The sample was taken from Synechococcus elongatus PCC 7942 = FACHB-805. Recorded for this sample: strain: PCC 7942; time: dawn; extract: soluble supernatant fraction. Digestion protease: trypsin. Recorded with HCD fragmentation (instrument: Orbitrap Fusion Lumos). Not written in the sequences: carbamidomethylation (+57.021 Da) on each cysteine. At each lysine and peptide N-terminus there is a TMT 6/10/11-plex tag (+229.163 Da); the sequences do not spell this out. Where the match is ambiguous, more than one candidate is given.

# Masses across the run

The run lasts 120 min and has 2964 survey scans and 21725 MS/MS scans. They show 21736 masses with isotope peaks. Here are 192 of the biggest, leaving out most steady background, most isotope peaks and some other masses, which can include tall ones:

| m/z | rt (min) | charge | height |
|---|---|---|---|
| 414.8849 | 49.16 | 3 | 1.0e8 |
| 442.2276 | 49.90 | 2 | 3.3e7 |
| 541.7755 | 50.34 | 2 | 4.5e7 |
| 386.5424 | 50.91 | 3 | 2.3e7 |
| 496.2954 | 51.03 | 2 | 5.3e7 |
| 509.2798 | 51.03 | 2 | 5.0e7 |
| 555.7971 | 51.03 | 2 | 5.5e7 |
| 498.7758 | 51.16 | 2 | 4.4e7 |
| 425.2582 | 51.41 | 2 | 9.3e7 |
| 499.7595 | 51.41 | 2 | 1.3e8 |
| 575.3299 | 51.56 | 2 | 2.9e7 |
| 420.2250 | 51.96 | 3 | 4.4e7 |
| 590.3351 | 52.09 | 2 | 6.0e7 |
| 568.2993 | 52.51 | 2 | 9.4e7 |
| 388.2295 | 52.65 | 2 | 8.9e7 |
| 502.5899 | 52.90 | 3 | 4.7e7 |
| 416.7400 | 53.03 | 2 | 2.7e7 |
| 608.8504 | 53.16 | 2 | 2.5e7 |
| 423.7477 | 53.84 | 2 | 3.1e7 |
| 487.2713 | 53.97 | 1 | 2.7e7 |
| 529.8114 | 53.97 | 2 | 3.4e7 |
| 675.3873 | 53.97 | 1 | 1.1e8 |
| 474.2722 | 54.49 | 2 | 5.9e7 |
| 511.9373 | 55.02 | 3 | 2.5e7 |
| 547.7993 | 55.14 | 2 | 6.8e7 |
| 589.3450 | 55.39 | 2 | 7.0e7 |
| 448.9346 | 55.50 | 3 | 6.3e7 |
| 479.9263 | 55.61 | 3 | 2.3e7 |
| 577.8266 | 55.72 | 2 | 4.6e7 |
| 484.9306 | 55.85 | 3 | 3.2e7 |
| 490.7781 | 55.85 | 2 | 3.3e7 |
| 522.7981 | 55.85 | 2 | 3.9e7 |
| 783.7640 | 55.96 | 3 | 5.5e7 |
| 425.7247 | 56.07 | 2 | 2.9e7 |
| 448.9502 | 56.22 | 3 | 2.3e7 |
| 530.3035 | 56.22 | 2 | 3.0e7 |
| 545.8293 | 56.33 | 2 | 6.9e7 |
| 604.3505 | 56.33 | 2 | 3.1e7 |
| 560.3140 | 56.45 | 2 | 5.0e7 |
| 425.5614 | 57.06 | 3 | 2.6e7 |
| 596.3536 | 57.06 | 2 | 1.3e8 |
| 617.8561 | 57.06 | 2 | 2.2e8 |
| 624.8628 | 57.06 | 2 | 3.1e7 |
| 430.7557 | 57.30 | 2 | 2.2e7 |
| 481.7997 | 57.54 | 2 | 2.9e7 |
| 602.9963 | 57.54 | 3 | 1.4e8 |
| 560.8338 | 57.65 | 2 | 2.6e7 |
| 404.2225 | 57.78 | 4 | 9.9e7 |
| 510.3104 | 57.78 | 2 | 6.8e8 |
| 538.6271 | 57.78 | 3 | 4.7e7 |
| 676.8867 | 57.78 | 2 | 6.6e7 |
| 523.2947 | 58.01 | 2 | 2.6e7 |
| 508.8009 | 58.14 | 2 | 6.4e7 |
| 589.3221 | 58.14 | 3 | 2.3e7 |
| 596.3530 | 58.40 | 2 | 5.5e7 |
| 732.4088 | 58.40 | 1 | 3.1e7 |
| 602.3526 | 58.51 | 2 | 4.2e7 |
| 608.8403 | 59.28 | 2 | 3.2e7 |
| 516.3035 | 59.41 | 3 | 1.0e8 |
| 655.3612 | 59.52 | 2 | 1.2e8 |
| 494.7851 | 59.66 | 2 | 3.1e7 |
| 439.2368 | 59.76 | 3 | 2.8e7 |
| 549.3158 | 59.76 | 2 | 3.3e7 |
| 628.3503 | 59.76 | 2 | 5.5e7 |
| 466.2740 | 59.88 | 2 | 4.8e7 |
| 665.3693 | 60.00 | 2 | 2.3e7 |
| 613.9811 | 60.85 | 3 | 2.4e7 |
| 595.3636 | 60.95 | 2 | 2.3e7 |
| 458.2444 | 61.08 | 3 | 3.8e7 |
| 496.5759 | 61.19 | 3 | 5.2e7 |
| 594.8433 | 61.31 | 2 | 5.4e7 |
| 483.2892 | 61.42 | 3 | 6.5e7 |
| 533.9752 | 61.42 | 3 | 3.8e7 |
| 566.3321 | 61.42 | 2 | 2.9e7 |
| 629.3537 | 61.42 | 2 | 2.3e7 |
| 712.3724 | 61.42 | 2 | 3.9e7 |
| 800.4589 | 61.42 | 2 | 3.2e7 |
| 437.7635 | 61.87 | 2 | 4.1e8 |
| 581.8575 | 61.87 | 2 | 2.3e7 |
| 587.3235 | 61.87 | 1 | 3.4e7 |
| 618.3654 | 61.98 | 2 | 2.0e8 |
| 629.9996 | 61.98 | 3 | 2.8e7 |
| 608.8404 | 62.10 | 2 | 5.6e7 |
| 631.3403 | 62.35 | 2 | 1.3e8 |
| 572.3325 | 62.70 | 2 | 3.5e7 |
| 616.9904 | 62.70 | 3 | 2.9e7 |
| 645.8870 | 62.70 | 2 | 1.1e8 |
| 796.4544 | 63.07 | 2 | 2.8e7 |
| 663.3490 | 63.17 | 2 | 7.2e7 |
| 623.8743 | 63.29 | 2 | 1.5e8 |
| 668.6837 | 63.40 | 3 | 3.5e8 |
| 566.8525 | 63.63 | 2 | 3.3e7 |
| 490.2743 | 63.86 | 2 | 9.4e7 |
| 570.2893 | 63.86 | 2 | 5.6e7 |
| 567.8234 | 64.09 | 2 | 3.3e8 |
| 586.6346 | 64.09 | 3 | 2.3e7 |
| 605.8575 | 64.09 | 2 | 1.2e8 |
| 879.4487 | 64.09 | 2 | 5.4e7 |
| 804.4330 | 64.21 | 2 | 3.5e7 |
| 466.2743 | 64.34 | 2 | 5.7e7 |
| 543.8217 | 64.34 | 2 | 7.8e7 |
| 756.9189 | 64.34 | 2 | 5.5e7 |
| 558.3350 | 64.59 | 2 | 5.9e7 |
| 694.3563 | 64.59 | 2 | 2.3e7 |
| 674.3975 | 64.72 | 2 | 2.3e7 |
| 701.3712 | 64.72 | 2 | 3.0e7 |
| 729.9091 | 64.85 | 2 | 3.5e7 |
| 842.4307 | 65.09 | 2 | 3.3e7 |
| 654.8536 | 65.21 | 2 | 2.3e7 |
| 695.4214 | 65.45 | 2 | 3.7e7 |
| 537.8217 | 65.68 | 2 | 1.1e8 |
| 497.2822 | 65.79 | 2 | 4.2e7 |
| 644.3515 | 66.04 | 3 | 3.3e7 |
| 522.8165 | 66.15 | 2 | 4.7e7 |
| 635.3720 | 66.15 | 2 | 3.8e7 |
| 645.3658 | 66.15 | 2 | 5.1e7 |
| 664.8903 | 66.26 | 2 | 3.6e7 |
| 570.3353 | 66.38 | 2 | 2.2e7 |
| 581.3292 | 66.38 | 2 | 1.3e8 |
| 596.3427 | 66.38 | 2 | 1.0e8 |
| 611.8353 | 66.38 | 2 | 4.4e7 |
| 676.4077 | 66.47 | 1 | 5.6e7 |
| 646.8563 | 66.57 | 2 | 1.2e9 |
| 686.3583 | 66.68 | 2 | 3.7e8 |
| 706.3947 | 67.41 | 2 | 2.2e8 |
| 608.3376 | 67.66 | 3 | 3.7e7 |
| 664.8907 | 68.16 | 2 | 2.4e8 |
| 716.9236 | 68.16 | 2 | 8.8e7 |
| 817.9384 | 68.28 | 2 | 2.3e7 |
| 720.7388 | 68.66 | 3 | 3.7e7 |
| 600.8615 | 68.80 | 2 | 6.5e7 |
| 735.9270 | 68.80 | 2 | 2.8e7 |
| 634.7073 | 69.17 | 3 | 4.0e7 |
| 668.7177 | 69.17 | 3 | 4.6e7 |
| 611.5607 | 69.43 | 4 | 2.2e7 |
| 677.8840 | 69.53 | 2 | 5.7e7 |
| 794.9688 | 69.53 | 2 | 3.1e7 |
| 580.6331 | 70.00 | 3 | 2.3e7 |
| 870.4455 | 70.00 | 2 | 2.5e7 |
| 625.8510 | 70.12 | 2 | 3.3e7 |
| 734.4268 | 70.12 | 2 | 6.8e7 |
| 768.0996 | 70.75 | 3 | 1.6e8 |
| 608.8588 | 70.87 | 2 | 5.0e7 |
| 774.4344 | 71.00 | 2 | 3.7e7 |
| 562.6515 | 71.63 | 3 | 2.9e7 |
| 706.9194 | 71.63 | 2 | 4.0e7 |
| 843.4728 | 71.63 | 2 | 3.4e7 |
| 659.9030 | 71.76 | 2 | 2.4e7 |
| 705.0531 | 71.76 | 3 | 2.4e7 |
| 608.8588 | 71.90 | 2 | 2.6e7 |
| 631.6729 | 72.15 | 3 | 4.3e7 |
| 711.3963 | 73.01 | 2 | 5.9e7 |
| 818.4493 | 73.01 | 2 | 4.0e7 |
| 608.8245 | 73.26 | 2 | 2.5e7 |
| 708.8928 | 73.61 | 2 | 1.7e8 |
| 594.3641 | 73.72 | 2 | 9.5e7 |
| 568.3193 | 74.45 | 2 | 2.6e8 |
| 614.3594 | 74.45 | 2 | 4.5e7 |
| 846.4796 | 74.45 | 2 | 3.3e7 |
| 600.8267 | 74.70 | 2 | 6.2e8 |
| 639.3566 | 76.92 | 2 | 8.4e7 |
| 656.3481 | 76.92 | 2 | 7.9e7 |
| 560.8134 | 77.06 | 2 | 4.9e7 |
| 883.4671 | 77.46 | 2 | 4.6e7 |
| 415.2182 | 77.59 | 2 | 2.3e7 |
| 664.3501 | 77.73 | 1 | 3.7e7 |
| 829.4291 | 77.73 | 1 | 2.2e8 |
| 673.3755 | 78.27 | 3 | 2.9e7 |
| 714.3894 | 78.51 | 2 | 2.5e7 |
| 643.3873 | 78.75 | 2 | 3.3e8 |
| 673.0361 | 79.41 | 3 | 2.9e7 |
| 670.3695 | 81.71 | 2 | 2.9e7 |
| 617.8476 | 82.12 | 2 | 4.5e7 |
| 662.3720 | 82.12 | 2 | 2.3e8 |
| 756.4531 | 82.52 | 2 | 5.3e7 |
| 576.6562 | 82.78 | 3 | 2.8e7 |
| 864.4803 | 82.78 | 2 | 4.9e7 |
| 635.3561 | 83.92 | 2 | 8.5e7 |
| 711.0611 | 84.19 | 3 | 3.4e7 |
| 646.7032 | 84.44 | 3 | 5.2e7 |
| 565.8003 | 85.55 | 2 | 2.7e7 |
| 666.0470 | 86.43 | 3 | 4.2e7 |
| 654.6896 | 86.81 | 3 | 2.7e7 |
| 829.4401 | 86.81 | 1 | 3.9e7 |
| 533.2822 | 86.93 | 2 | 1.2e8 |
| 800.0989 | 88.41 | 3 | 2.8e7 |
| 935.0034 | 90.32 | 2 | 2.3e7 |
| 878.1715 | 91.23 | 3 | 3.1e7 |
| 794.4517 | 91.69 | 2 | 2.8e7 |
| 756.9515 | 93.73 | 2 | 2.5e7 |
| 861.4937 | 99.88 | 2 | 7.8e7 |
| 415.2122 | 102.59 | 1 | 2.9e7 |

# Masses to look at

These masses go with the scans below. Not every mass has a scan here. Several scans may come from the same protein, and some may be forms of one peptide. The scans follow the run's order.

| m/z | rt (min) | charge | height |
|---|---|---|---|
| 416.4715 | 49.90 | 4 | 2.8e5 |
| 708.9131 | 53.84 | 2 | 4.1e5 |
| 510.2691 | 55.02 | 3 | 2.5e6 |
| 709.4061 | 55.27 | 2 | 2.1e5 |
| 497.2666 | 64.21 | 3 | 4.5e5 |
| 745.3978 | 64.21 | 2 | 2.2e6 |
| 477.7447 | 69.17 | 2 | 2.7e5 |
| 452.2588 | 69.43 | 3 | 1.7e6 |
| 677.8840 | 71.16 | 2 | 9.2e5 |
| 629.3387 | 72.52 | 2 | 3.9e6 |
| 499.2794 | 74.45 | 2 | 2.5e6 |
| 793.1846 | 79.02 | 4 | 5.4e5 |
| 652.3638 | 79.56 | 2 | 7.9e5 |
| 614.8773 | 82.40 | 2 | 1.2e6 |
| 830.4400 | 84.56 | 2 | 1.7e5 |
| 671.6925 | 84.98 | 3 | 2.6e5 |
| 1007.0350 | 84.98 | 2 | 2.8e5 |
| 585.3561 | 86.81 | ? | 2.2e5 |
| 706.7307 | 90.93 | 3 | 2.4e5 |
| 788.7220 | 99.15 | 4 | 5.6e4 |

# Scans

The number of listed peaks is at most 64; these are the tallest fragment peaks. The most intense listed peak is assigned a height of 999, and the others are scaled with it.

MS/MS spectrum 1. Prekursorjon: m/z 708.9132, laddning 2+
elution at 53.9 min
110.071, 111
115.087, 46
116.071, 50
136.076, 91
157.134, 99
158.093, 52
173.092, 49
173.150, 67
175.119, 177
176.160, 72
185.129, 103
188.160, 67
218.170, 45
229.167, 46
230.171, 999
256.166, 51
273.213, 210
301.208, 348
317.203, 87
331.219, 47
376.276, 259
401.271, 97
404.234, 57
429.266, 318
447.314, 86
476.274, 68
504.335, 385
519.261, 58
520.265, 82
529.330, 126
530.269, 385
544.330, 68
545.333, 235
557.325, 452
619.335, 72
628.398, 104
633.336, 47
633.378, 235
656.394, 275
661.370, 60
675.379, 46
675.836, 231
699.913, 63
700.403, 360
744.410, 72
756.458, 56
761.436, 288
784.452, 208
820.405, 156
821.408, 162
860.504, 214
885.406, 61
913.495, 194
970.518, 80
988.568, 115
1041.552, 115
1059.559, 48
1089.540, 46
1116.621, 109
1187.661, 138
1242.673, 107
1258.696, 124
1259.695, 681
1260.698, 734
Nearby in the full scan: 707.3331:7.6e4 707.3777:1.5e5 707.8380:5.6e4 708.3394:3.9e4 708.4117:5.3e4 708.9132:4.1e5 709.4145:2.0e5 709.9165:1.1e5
Fragment matches:
376.28  y1
447.31  y2
504.34  y3
633.38  y4
761.44  y5
860.50  y6
988.57  y7
1116.62  y8
301.21  b1
429.27  b2
557.33  b3
656.39  b4
784.45  b5
913.50  b6
970.52  b7
1041.55  b8
744.41  y5-17
273.21  a1
401.27  a2
529.33  a3
628.40  a4
756.46  a5
699.91  parent-18^2
700.40  parent-17^2
230.17  tag ion
ID: AQQVQEGAK (confidence 99%)

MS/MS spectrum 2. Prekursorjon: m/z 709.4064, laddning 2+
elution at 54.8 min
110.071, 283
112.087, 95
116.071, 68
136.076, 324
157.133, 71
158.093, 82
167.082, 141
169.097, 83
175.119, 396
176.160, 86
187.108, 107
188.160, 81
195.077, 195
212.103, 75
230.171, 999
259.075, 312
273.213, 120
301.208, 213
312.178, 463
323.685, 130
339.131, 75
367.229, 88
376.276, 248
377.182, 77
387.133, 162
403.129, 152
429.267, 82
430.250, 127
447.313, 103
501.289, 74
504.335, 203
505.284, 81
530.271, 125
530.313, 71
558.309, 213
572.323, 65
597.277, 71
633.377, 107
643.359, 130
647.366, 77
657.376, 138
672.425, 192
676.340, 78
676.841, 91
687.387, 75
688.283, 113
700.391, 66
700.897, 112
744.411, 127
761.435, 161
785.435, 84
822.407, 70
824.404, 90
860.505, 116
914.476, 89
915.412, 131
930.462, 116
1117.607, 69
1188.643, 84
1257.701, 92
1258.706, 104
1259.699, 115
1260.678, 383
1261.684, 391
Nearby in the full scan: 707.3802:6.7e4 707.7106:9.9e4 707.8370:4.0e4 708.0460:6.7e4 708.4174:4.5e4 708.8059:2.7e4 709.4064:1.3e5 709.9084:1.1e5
Relative to scan 1, the neutral mass is about 0.99 Da heavier. The peaks in common include that scan's b1, y1, y2, y3, y4, y5 and y6. Moved by the same mass: scan 1's b2 to 430.25, b3 to 558.31, b4 to 657.38, b5 to 785.44, b6 to 914.48.
Fragment matches:
376.28  y1
447.31  y2
504.34  y3
633.38  y4
761.44  y5
860.51  y6
1117.61  y8
301.21  b1
430.25  b2
558.31  b3
657.38  b4
785.44  b5
914.48  b6
744.41  y5-17
273.21  a1
530.31  a3
700.90  parent-17^2
230.17  tag ion
ID: AQ[Deamidated]QVQEGAK (confidence 75%); else AQQ[Deamidated]VQEGAK (confidence 20%)

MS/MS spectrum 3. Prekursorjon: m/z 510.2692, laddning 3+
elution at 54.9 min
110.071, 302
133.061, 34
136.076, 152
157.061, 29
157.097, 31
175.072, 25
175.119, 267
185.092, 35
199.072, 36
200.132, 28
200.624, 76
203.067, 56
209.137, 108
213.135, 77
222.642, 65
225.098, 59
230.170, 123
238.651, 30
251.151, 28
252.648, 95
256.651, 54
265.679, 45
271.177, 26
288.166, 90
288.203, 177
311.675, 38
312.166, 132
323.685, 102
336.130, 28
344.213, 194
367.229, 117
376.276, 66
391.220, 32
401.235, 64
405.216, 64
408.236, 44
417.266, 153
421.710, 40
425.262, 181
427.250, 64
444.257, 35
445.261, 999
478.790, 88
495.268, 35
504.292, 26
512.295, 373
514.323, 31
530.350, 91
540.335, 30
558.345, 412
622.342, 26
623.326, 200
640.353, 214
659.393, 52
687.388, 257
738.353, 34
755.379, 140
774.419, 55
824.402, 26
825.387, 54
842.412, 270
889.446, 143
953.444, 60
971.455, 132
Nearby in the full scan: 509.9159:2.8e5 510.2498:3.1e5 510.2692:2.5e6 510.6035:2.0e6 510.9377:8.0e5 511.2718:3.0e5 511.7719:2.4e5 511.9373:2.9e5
Fragment matches:
175.12  y1
288.20  y2
425.26  y3
213.14  y3^2
512.30  y4
256.65  y4^2
640.35  y5
755.38  y6
842.41  y7
421.71  y7^2
971.46  y8
344.21  b1
445.26  b2
558.35  b3
687.39  b4
774.42  b5
889.45  b6
271.18  y2-17
408.24  y3-17
495.27  y4-17
622.34  y5-18
623.33  y5-17
311.68  y5-18^2
312.17  y5-17^2
738.35  y6-17
824.40  y7-18
825.39  y7-17
953.44  y8-18
427.25  b2-18
540.34  b3-18
417.27  a2
530.35  a3
659.39  a4
175.07  SD-28 internal
203.07  SD internal
225.10  SH internal
251.15  HL internal
110.07  imm H
230.17  tag ion
ID: NTLESDQSHLR (confidence 99%)

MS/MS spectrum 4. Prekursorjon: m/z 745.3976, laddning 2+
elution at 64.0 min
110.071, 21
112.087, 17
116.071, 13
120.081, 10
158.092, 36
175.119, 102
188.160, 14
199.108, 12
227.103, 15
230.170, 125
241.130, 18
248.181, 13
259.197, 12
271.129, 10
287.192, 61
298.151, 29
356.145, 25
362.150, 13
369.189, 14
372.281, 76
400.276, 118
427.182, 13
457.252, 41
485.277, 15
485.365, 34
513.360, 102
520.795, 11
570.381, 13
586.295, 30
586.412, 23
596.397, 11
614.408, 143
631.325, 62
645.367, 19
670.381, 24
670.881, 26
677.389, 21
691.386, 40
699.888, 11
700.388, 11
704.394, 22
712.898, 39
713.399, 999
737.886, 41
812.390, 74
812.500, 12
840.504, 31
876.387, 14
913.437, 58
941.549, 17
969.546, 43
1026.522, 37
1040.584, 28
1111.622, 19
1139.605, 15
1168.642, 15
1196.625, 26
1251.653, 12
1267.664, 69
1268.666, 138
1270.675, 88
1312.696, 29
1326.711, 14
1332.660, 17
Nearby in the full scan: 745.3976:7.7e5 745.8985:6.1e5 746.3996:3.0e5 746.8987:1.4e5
Fragment matches:
175.12  y1
876.39  y8
287.19  b1
400.28  b2
513.36  b3
614.41  b4
840.50  b6
969.55  b7
1040.58  b8
1111.62  b9
1168.64  b10
158.09  y1-17
362.15  y3-17
457.25  y5-64
586.30  y6-64
812.39  y8-64
913.44  y9-64
1026.52  y10-64
1139.61  y11-64
596.40  b4-18
259.20  a1
372.28  a2
485.37  a3
586.41  a4
812.50  a6
941.55  a7
713.40  parent-64^2
356.15  PEE internal
427.18  PEEA internal
112.09  imm R-17
230.17  tag ion
ID: GLITPEEAAGM[Oxidation]R (confidence 99%)

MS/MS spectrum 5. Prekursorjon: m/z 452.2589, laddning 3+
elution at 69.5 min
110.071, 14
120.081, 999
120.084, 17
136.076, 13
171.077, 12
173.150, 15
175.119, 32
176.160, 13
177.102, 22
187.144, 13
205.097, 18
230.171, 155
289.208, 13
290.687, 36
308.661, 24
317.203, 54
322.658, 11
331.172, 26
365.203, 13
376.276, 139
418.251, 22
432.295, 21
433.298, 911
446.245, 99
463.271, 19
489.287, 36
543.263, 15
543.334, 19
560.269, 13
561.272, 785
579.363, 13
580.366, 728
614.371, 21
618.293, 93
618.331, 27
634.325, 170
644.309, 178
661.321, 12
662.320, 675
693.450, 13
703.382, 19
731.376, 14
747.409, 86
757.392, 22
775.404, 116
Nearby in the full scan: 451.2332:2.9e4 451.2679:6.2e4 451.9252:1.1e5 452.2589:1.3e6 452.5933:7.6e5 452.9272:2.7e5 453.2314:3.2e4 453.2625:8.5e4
Fragment matches:
376.28  y1
433.30  y2
580.37  y3
290.69  y3^2
693.45  y4
317.20  b1
446.25  b2
561.27  b3
662.32  b4
775.40  b5
543.26  b3-18
644.31  b4-18
757.39  b5-18
289.21  a1
418.25  a2
634.33  a4
747.41  a5
177.10  FG-28 internal
205.10  FG internal
120.08  imm F
230.17  tag ion
ID: SEDTIFGK (confidence 99%)

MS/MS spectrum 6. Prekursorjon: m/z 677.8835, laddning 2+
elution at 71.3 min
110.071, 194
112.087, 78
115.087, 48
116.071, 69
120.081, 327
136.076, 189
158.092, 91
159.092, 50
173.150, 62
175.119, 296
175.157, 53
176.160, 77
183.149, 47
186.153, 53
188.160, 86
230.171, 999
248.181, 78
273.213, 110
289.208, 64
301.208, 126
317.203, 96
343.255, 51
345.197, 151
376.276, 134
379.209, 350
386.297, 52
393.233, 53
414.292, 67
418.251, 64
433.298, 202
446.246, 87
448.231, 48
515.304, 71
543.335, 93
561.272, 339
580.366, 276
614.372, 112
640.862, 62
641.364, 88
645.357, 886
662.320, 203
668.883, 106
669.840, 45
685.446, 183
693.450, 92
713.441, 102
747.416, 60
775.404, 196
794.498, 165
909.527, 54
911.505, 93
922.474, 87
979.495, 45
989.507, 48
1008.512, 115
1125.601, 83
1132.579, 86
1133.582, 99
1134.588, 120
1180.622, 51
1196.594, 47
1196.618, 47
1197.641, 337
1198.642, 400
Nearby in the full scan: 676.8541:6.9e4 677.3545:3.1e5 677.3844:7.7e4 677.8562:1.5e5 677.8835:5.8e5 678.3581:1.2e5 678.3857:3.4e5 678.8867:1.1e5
The same neutral mass as scan 5, in a different charge state, but 2 min later. Shared peaks include that scan's b2, b3, b4, b5, y1, y2, y3 and y4.
Fragment matches:
376.28  y1
433.30  y2
580.37  y3
693.45  y4
794.50  y5
909.53  y6
317.20  b1
446.25  b2
561.27  b3
662.32  b4
775.40  b5
922.47  b6
979.50  b7
289.21  a1
418.25  a2
747.42  a5
668.88  parent-18^2
120.08  imm F
230.17  tag ion
ID: SEDTIFGK (confidence 99%)

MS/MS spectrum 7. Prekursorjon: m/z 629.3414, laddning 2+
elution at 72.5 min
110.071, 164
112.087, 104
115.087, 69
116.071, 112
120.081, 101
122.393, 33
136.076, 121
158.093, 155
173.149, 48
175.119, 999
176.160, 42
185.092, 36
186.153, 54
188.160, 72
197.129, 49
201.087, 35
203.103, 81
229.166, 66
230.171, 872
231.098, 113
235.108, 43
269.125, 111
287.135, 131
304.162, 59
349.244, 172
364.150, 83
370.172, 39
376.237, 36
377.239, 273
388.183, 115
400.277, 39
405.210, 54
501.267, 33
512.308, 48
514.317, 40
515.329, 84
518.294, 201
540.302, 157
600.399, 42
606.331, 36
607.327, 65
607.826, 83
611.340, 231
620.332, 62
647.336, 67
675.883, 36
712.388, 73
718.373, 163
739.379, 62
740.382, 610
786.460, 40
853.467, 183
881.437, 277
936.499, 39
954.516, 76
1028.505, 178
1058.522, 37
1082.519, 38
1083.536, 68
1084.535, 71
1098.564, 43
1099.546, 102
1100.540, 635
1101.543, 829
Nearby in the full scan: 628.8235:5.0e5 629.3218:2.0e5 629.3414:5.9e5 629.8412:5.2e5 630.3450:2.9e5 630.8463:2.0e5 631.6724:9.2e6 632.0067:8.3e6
Fragment matches:
175.12  y1
304.16  y2
405.21  y3
518.29  y4
647.34  y5
718.37  y6
881.44  y7
377.24  b1
540.30  b2
611.34  b3
740.38  b4
853.47  b5
954.52  b6
158.09  y1-17
287.14  y2-17
388.18  y3-17
501.27  y4-17
936.50  b6-18
349.24  a1
512.31  a2
712.39  a4
620.33  parent-18^2
201.09  AE internal
203.10  TE-28 internal
231.10  TE internal
235.11  YA internal
364.15  YAE internal
112.09  imm R-17
120.08  imm F
136.08  imm Y
230.17  tag ion
ID: FYAELTER (confidence 90%)

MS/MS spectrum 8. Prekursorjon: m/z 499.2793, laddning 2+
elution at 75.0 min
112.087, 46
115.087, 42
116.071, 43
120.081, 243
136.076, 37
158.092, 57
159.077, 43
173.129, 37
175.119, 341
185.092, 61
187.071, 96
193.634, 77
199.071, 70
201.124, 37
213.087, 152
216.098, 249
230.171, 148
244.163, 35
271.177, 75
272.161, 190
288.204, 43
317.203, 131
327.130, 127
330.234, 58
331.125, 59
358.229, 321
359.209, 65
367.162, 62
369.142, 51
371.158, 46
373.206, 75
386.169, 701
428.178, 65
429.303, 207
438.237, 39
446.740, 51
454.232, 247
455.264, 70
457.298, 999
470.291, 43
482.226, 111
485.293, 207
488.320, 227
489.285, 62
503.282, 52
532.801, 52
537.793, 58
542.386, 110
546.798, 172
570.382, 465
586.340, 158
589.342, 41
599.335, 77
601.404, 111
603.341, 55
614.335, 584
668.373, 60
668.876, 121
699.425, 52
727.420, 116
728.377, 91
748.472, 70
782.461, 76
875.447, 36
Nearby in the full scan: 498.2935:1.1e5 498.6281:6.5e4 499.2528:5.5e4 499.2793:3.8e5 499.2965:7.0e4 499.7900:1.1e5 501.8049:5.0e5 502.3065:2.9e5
Fragment matches: -
ID: no confident match

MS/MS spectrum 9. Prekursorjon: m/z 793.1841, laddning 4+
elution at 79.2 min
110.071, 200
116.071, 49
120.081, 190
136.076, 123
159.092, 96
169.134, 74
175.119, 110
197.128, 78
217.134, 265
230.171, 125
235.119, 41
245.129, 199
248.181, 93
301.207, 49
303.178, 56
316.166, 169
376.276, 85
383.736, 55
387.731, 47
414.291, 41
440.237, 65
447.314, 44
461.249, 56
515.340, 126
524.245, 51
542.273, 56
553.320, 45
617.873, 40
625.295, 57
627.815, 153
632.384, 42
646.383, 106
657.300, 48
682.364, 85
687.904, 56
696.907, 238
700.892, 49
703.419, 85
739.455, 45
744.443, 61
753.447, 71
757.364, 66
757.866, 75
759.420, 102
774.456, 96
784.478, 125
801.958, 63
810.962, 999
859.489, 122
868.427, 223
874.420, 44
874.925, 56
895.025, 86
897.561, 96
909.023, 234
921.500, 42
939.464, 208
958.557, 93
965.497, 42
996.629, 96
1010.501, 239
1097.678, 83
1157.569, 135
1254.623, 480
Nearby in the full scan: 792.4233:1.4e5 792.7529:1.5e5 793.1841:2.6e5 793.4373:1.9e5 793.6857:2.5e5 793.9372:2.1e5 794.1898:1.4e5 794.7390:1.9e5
Fragment matches:
175.12  y1
303.18  y2
440.24  y3
553.32  y4
682.36  y5
868.43  y7
939.46  y8
1010.50  y9
1157.57  y10
1254.62  y11
627.82  y11^2
301.21  b1
414.29  b2
515.34  b3
784.48  b6
897.56  b7
996.63  b8
1097.68  b9
617.87  b10^2
646.38  b11^2
696.91  b12^2
753.45  b13^2
810.96  b14^2
859.49  b15^2
909.02  b16^2
958.56  b17^2
687.90  b12-18^2
744.44  b13-18^2
801.96  b14-18^2
169.13  PV-28 internal
197.13  PV internal
217.13  PF-28 internal
245.13  PF internal
316.17  PFA internal
110.07  imm H
120.08  imm F
230.17  tag ion
ID: ALTPTAIVTHGTIDPVVPFAAGEEIHQR (confidence 99%)

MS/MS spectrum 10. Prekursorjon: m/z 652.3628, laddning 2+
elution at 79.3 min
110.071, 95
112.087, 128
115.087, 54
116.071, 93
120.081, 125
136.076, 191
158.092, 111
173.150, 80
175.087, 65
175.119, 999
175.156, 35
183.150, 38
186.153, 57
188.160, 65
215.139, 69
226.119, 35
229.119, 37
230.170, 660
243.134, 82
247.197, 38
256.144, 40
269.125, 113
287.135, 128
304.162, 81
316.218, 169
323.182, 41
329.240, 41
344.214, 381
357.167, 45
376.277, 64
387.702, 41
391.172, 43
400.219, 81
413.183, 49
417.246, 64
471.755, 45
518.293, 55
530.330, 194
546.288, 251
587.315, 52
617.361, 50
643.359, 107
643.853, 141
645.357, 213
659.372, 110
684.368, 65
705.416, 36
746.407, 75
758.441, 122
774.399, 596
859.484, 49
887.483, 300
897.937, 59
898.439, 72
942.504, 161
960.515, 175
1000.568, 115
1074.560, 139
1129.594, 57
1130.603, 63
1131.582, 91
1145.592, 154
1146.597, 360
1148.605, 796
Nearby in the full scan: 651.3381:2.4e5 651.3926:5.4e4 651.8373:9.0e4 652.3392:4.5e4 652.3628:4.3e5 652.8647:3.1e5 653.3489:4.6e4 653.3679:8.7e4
Fragment matches:
175.12  y1
304.16  y2
417.25  y3
530.33  y4
659.37  y5
645.36  b4
774.40  b5
887.48  b6
1000.57  b7
158.09  y1-17
287.14  y2-17
400.22  y3-17
617.36  a4
746.41  a5
859.48  a6
643.36  parent-18^2
643.85  parent-17^2
112.09  imm R-17
230.17  tag ion
ID: MNGLELLER (confidence 45%); else NMGLELLER (confidence 30%)

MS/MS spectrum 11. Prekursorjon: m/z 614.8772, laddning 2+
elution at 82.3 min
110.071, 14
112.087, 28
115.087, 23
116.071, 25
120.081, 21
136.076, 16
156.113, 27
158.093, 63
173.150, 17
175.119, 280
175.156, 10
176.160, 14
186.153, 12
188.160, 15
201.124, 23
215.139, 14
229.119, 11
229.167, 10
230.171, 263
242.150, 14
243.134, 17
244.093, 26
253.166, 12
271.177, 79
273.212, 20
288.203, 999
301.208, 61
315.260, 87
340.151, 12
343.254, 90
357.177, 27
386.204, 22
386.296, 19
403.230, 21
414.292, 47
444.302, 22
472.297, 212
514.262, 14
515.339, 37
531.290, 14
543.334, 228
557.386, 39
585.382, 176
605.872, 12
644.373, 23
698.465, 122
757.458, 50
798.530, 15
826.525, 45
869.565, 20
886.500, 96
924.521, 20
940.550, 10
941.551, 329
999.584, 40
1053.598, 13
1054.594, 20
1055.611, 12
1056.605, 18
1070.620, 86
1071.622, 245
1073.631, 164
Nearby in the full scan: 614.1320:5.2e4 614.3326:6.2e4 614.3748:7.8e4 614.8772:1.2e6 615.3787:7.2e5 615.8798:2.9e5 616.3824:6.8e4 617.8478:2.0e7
Fragment matches:
175.12  y1
288.20  y2
403.23  y3
531.29  y4
644.37  y5
757.46  y6
886.50  y7
343.25  b1
472.30  b2
585.38  b3
698.47  b4
826.53  b5
941.55  b6
158.09  y1-17
271.18  y2-17
386.20  y3-17
514.26  y4-17
924.52  b6-17
315.26  a1
444.30  a2
557.39  a3
798.53  a5
605.87  parent-18^2
201.12  DL-28 internal
215.14  EI-28 internal
229.12  DL internal
242.15  LQ internal
243.13  EI internal
244.09  QD internal
357.18  LQD internal
112.09  imm R-17
230.17  tag ion
ID: IEILQDLR (confidence 99%)

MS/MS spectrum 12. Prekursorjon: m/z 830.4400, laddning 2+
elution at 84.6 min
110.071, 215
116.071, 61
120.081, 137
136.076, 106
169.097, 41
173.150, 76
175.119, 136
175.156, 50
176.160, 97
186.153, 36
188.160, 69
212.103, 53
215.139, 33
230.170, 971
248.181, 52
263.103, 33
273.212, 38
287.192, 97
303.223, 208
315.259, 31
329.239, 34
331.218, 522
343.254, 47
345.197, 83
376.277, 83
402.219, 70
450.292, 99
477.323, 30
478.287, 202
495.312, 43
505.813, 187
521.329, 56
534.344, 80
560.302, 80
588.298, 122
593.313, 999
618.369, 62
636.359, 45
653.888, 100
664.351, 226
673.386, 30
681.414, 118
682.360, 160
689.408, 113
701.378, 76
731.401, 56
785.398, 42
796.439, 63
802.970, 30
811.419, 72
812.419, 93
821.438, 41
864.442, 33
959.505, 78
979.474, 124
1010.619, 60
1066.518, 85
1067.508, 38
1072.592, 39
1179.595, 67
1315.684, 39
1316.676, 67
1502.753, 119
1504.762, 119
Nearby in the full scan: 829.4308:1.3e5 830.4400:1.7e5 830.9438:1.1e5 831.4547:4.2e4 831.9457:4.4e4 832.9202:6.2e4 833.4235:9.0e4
Fragment matches:
376.28  y1
477.32  y2
534.34  y3
681.41  y4
796.44  y5
959.51  y6
1072.59  y7
1315.68  y9
345.20  b1
402.22  b2
588.30  b3
701.38  b4
864.44  b5
979.47  b6
560.30  a3
673.39  a4
821.44  parent-18^2
120.08  imm F
136.08  imm Y
230.17  tag ion
ID: N[Deamidated]GWLYDFGTK (confidence 99%)

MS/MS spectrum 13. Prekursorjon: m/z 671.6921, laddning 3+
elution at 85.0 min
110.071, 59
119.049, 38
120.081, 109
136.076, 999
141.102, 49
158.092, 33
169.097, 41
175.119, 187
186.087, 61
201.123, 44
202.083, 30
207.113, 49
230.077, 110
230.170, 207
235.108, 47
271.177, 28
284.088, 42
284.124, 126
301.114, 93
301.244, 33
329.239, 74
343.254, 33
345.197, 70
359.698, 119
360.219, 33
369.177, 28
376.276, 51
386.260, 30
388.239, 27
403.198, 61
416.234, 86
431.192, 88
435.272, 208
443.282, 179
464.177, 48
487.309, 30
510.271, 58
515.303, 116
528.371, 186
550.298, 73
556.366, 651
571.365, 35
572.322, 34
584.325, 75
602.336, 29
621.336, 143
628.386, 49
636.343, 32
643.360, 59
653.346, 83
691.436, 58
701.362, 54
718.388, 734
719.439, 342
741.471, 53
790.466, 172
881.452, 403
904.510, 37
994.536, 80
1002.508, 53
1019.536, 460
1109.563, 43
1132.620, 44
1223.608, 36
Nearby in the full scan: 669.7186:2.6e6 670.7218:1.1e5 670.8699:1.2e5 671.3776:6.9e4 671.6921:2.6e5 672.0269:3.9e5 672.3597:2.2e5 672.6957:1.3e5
Fragment matches:
175.12  y1
435.27  y3
550.30  y4
621.34  y5
718.39  y6
359.70  y6^2
881.45  y7
994.54  y8
1109.56  y9
1223.61  y10
329.24  b1
386.26  b2
443.28  b3
556.37  b4
790.47  b6
904.51  b7
1019.54  b8
1132.62  b9
158.09  y1-17
271.18  y2-17
701.36  y6-17
1002.51  b8-17
301.24  a1
528.37  a4
141.10  PA-28 internal
169.10  PA internal
186.09  AN internal
202.08  ND-28 internal
207.11  YA-28 internal
230.08  ND internal
235.11  YA internal
284.12  PAD internal
301.11  AND internal
431.19  PADF internal
464.18  YAND internal
120.08  imm F
136.08  imm Y
230.17  tag ion
ID: VGGIYANDIYPADFIR (confidence 99%)

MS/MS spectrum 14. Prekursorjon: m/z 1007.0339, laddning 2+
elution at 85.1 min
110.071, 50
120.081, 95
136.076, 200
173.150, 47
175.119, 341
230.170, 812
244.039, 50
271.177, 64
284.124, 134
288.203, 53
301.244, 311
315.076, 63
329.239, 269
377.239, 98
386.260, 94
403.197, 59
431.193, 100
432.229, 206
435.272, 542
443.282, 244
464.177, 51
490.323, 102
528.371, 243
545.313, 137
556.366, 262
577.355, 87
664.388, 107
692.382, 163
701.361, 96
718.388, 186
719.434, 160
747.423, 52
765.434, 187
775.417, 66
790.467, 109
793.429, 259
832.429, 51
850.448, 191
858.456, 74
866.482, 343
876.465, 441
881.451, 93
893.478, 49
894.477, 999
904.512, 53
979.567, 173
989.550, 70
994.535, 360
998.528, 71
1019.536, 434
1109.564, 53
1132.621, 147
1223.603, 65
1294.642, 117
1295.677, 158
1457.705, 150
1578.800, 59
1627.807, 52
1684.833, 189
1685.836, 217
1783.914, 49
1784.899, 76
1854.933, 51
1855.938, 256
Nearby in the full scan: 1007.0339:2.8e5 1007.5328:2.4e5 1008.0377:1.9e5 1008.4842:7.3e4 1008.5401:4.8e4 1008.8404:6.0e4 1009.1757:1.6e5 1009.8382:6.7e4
The same neutral mass as scan 13, in a different charge state and at about the same time. Shared peaks include scan 13's b9, y1, y3, y6, y7, y8, y9 and y10.
Fragment matches:
175.12  y1
288.20  y2
435.27  y3
718.39  y6
881.45  y7
994.54  y8
1109.56  y9
1223.60  y10
1294.64  y11
1457.71  y12
1627.81  y14
1684.83  y15
329.24  b1
386.26  b2
443.28  b3
556.37  b4
719.43  b5
790.47  b6
904.51  b7
1019.54  b8
1132.62  b9
1295.68  b10
1578.80  b13
271.18  y2-17
701.36  y6-17
301.24  a1
528.37  a4
998.53  parent-17^2
284.12  PAD internal
431.19  PADF internal
464.18  YAND internal
120.08  imm F
136.08  imm Y
230.17  tag ion
1685.84  y15 13C
ID: VGGIYANDIYPADFIR (confidence 99%)

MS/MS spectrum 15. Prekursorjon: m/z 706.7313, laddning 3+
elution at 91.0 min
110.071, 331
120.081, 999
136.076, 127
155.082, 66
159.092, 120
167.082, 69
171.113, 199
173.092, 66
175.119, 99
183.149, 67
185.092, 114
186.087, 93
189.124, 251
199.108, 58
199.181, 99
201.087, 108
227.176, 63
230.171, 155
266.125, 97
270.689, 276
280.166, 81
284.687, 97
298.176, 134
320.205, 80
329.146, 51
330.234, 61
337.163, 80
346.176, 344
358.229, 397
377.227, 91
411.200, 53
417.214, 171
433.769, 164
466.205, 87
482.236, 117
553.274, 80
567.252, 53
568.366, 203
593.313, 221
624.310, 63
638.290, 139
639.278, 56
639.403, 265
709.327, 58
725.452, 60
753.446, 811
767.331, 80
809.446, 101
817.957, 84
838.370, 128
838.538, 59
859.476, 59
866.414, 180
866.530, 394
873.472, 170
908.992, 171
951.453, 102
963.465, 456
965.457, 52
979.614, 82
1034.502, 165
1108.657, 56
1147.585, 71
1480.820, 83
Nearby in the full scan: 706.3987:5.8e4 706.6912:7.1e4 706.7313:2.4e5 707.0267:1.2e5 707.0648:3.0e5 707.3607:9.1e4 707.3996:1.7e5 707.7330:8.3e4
Fragment matches:
189.12  y2
358.23  b1
568.37  b3
639.40  b4
753.45  b5
866.53  b6
979.61  b7
1108.66  b8
1480.82  b12
809.45  b13^2
873.47  b14^2
908.99  b15^2
171.11  y2-18
330.23  a1
725.45  a5
838.54  a6
337.16  HQA internal
466.21  AEHQ internal
110.07  imm H
230.17  tag ion
ID: QPIANLLEATAEHQALLG (confidence 99%)

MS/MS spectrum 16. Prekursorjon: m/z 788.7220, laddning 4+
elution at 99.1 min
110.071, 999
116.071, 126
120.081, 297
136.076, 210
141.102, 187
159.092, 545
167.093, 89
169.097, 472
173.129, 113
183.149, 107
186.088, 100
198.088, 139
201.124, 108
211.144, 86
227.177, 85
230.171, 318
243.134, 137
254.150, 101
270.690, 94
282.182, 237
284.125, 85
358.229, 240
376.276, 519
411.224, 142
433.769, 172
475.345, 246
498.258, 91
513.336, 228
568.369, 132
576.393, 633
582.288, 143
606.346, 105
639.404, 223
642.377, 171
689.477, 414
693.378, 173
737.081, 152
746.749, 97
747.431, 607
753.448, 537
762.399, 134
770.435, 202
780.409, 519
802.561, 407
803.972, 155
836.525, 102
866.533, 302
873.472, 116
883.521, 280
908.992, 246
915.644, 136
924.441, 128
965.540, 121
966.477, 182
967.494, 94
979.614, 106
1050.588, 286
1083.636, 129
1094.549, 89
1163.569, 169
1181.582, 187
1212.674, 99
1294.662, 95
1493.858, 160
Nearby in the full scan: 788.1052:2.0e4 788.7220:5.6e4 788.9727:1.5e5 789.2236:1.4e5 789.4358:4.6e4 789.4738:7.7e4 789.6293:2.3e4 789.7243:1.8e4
Compared with scan 15, this peptide measures about 1033.69 Da heavier. Shared peaks include that scan's b1, b3, b4, b5, b6, b7, b14^2 and b15^2.
Fragment matches:
376.28  y1
475.35  y2
576.39  y3
689.48  y4
802.56  y5
915.64  y6
836.53  y13^2
358.23  b1
568.37  b3
639.40  b4
753.45  b5
866.53  b6
979.61  b7
873.47  b14^2
908.99  b15^2
965.54  b16^2
1050.59  b18^2
173.13  TV-28 internal
183.15  PI-28 internal
186.09  AN internal
201.12  TV internal
211.14  PI internal
227.18  LL internal
243.13  LE internal
282.18  PIA internal
110.07  imm H
230.17  tag ion
ID: QPIANLLEATAEHQALLGHLLLTVK (confidence 99%)

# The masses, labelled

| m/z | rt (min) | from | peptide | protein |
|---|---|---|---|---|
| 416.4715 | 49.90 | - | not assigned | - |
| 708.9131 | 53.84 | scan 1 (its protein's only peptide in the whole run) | AQQVQEGAK | Synpcc7942_0464 (rests on one peptide) |
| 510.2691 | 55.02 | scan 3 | NTLESDQSHLR | histidine kinase (Q31PH5) |
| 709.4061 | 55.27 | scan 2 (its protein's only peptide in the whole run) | AQ[Deamidated]QVQEGAK (site uncertain) | Synpcc7942_0464 (rests on one peptide) |
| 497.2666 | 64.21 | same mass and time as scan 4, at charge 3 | GLITPEEAAGM[Oxidation]R | histidine kinase (Q31PH5) |
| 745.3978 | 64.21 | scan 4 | GLITPEEAAGM[Oxidation]R | histidine kinase (Q31PH5) |
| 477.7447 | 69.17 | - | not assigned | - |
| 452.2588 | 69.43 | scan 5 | SEDTIFGK | Synpcc7942_1390 |
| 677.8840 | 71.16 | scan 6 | SEDTIFGK | Synpcc7942_1390 |
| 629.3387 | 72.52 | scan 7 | FYAELTER | ydiU |
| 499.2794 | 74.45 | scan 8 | not assigned | - |
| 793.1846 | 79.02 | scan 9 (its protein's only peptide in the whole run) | ALTPTAIVTHGTIDPVVPFAAGEEIHQR | Esterase (Q8GMR9) (rests on one peptide) |
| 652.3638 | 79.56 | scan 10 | MNGLELLER (only a guess) | histidine kinase (Q31PH5), if the peptide is right |
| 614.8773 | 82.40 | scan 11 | IEILQDLR | uvrB |
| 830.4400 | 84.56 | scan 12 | N[Deamidated]GWLYDFGTK | ydiU |
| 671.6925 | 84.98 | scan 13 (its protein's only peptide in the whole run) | VGGIYANDIYPADFIR | fcl (rests on one peptide) |
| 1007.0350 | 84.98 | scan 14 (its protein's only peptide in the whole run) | VGGIYANDIYPADFIR | fcl (rests on one peptide) |
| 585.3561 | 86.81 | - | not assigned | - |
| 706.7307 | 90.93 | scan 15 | QPIANLLEATAEHQALLG | Synpcc7942_1390 |
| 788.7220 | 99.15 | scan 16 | QPIANLLEATAEHQALLGHLLLTVK | Synpcc7942_1390 |

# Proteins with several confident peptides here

- Scans 3 and 4: 2 peptides of histidine kinase (Synpcc7942_1014, Q31PH5). These scans cover residues 317-327 and 561-572 of its 928 residues. Scan 10 may belong here too.
- Scans 5, 6, 15 and 16: 3 peptides of Uncharacterized HIT-like protein Synpcc7942_1390 (Synpcc7942_1390, P32084). These scans cover residues 2-9 and 46-70 of its 114 residues.
- Scans 7 and 12: 2 peptides of Protein nucleotidyltransferase YdiU (ydiU, Q8KPU0). These scans cover residues 105-114 and 228-235 of its 492 residues.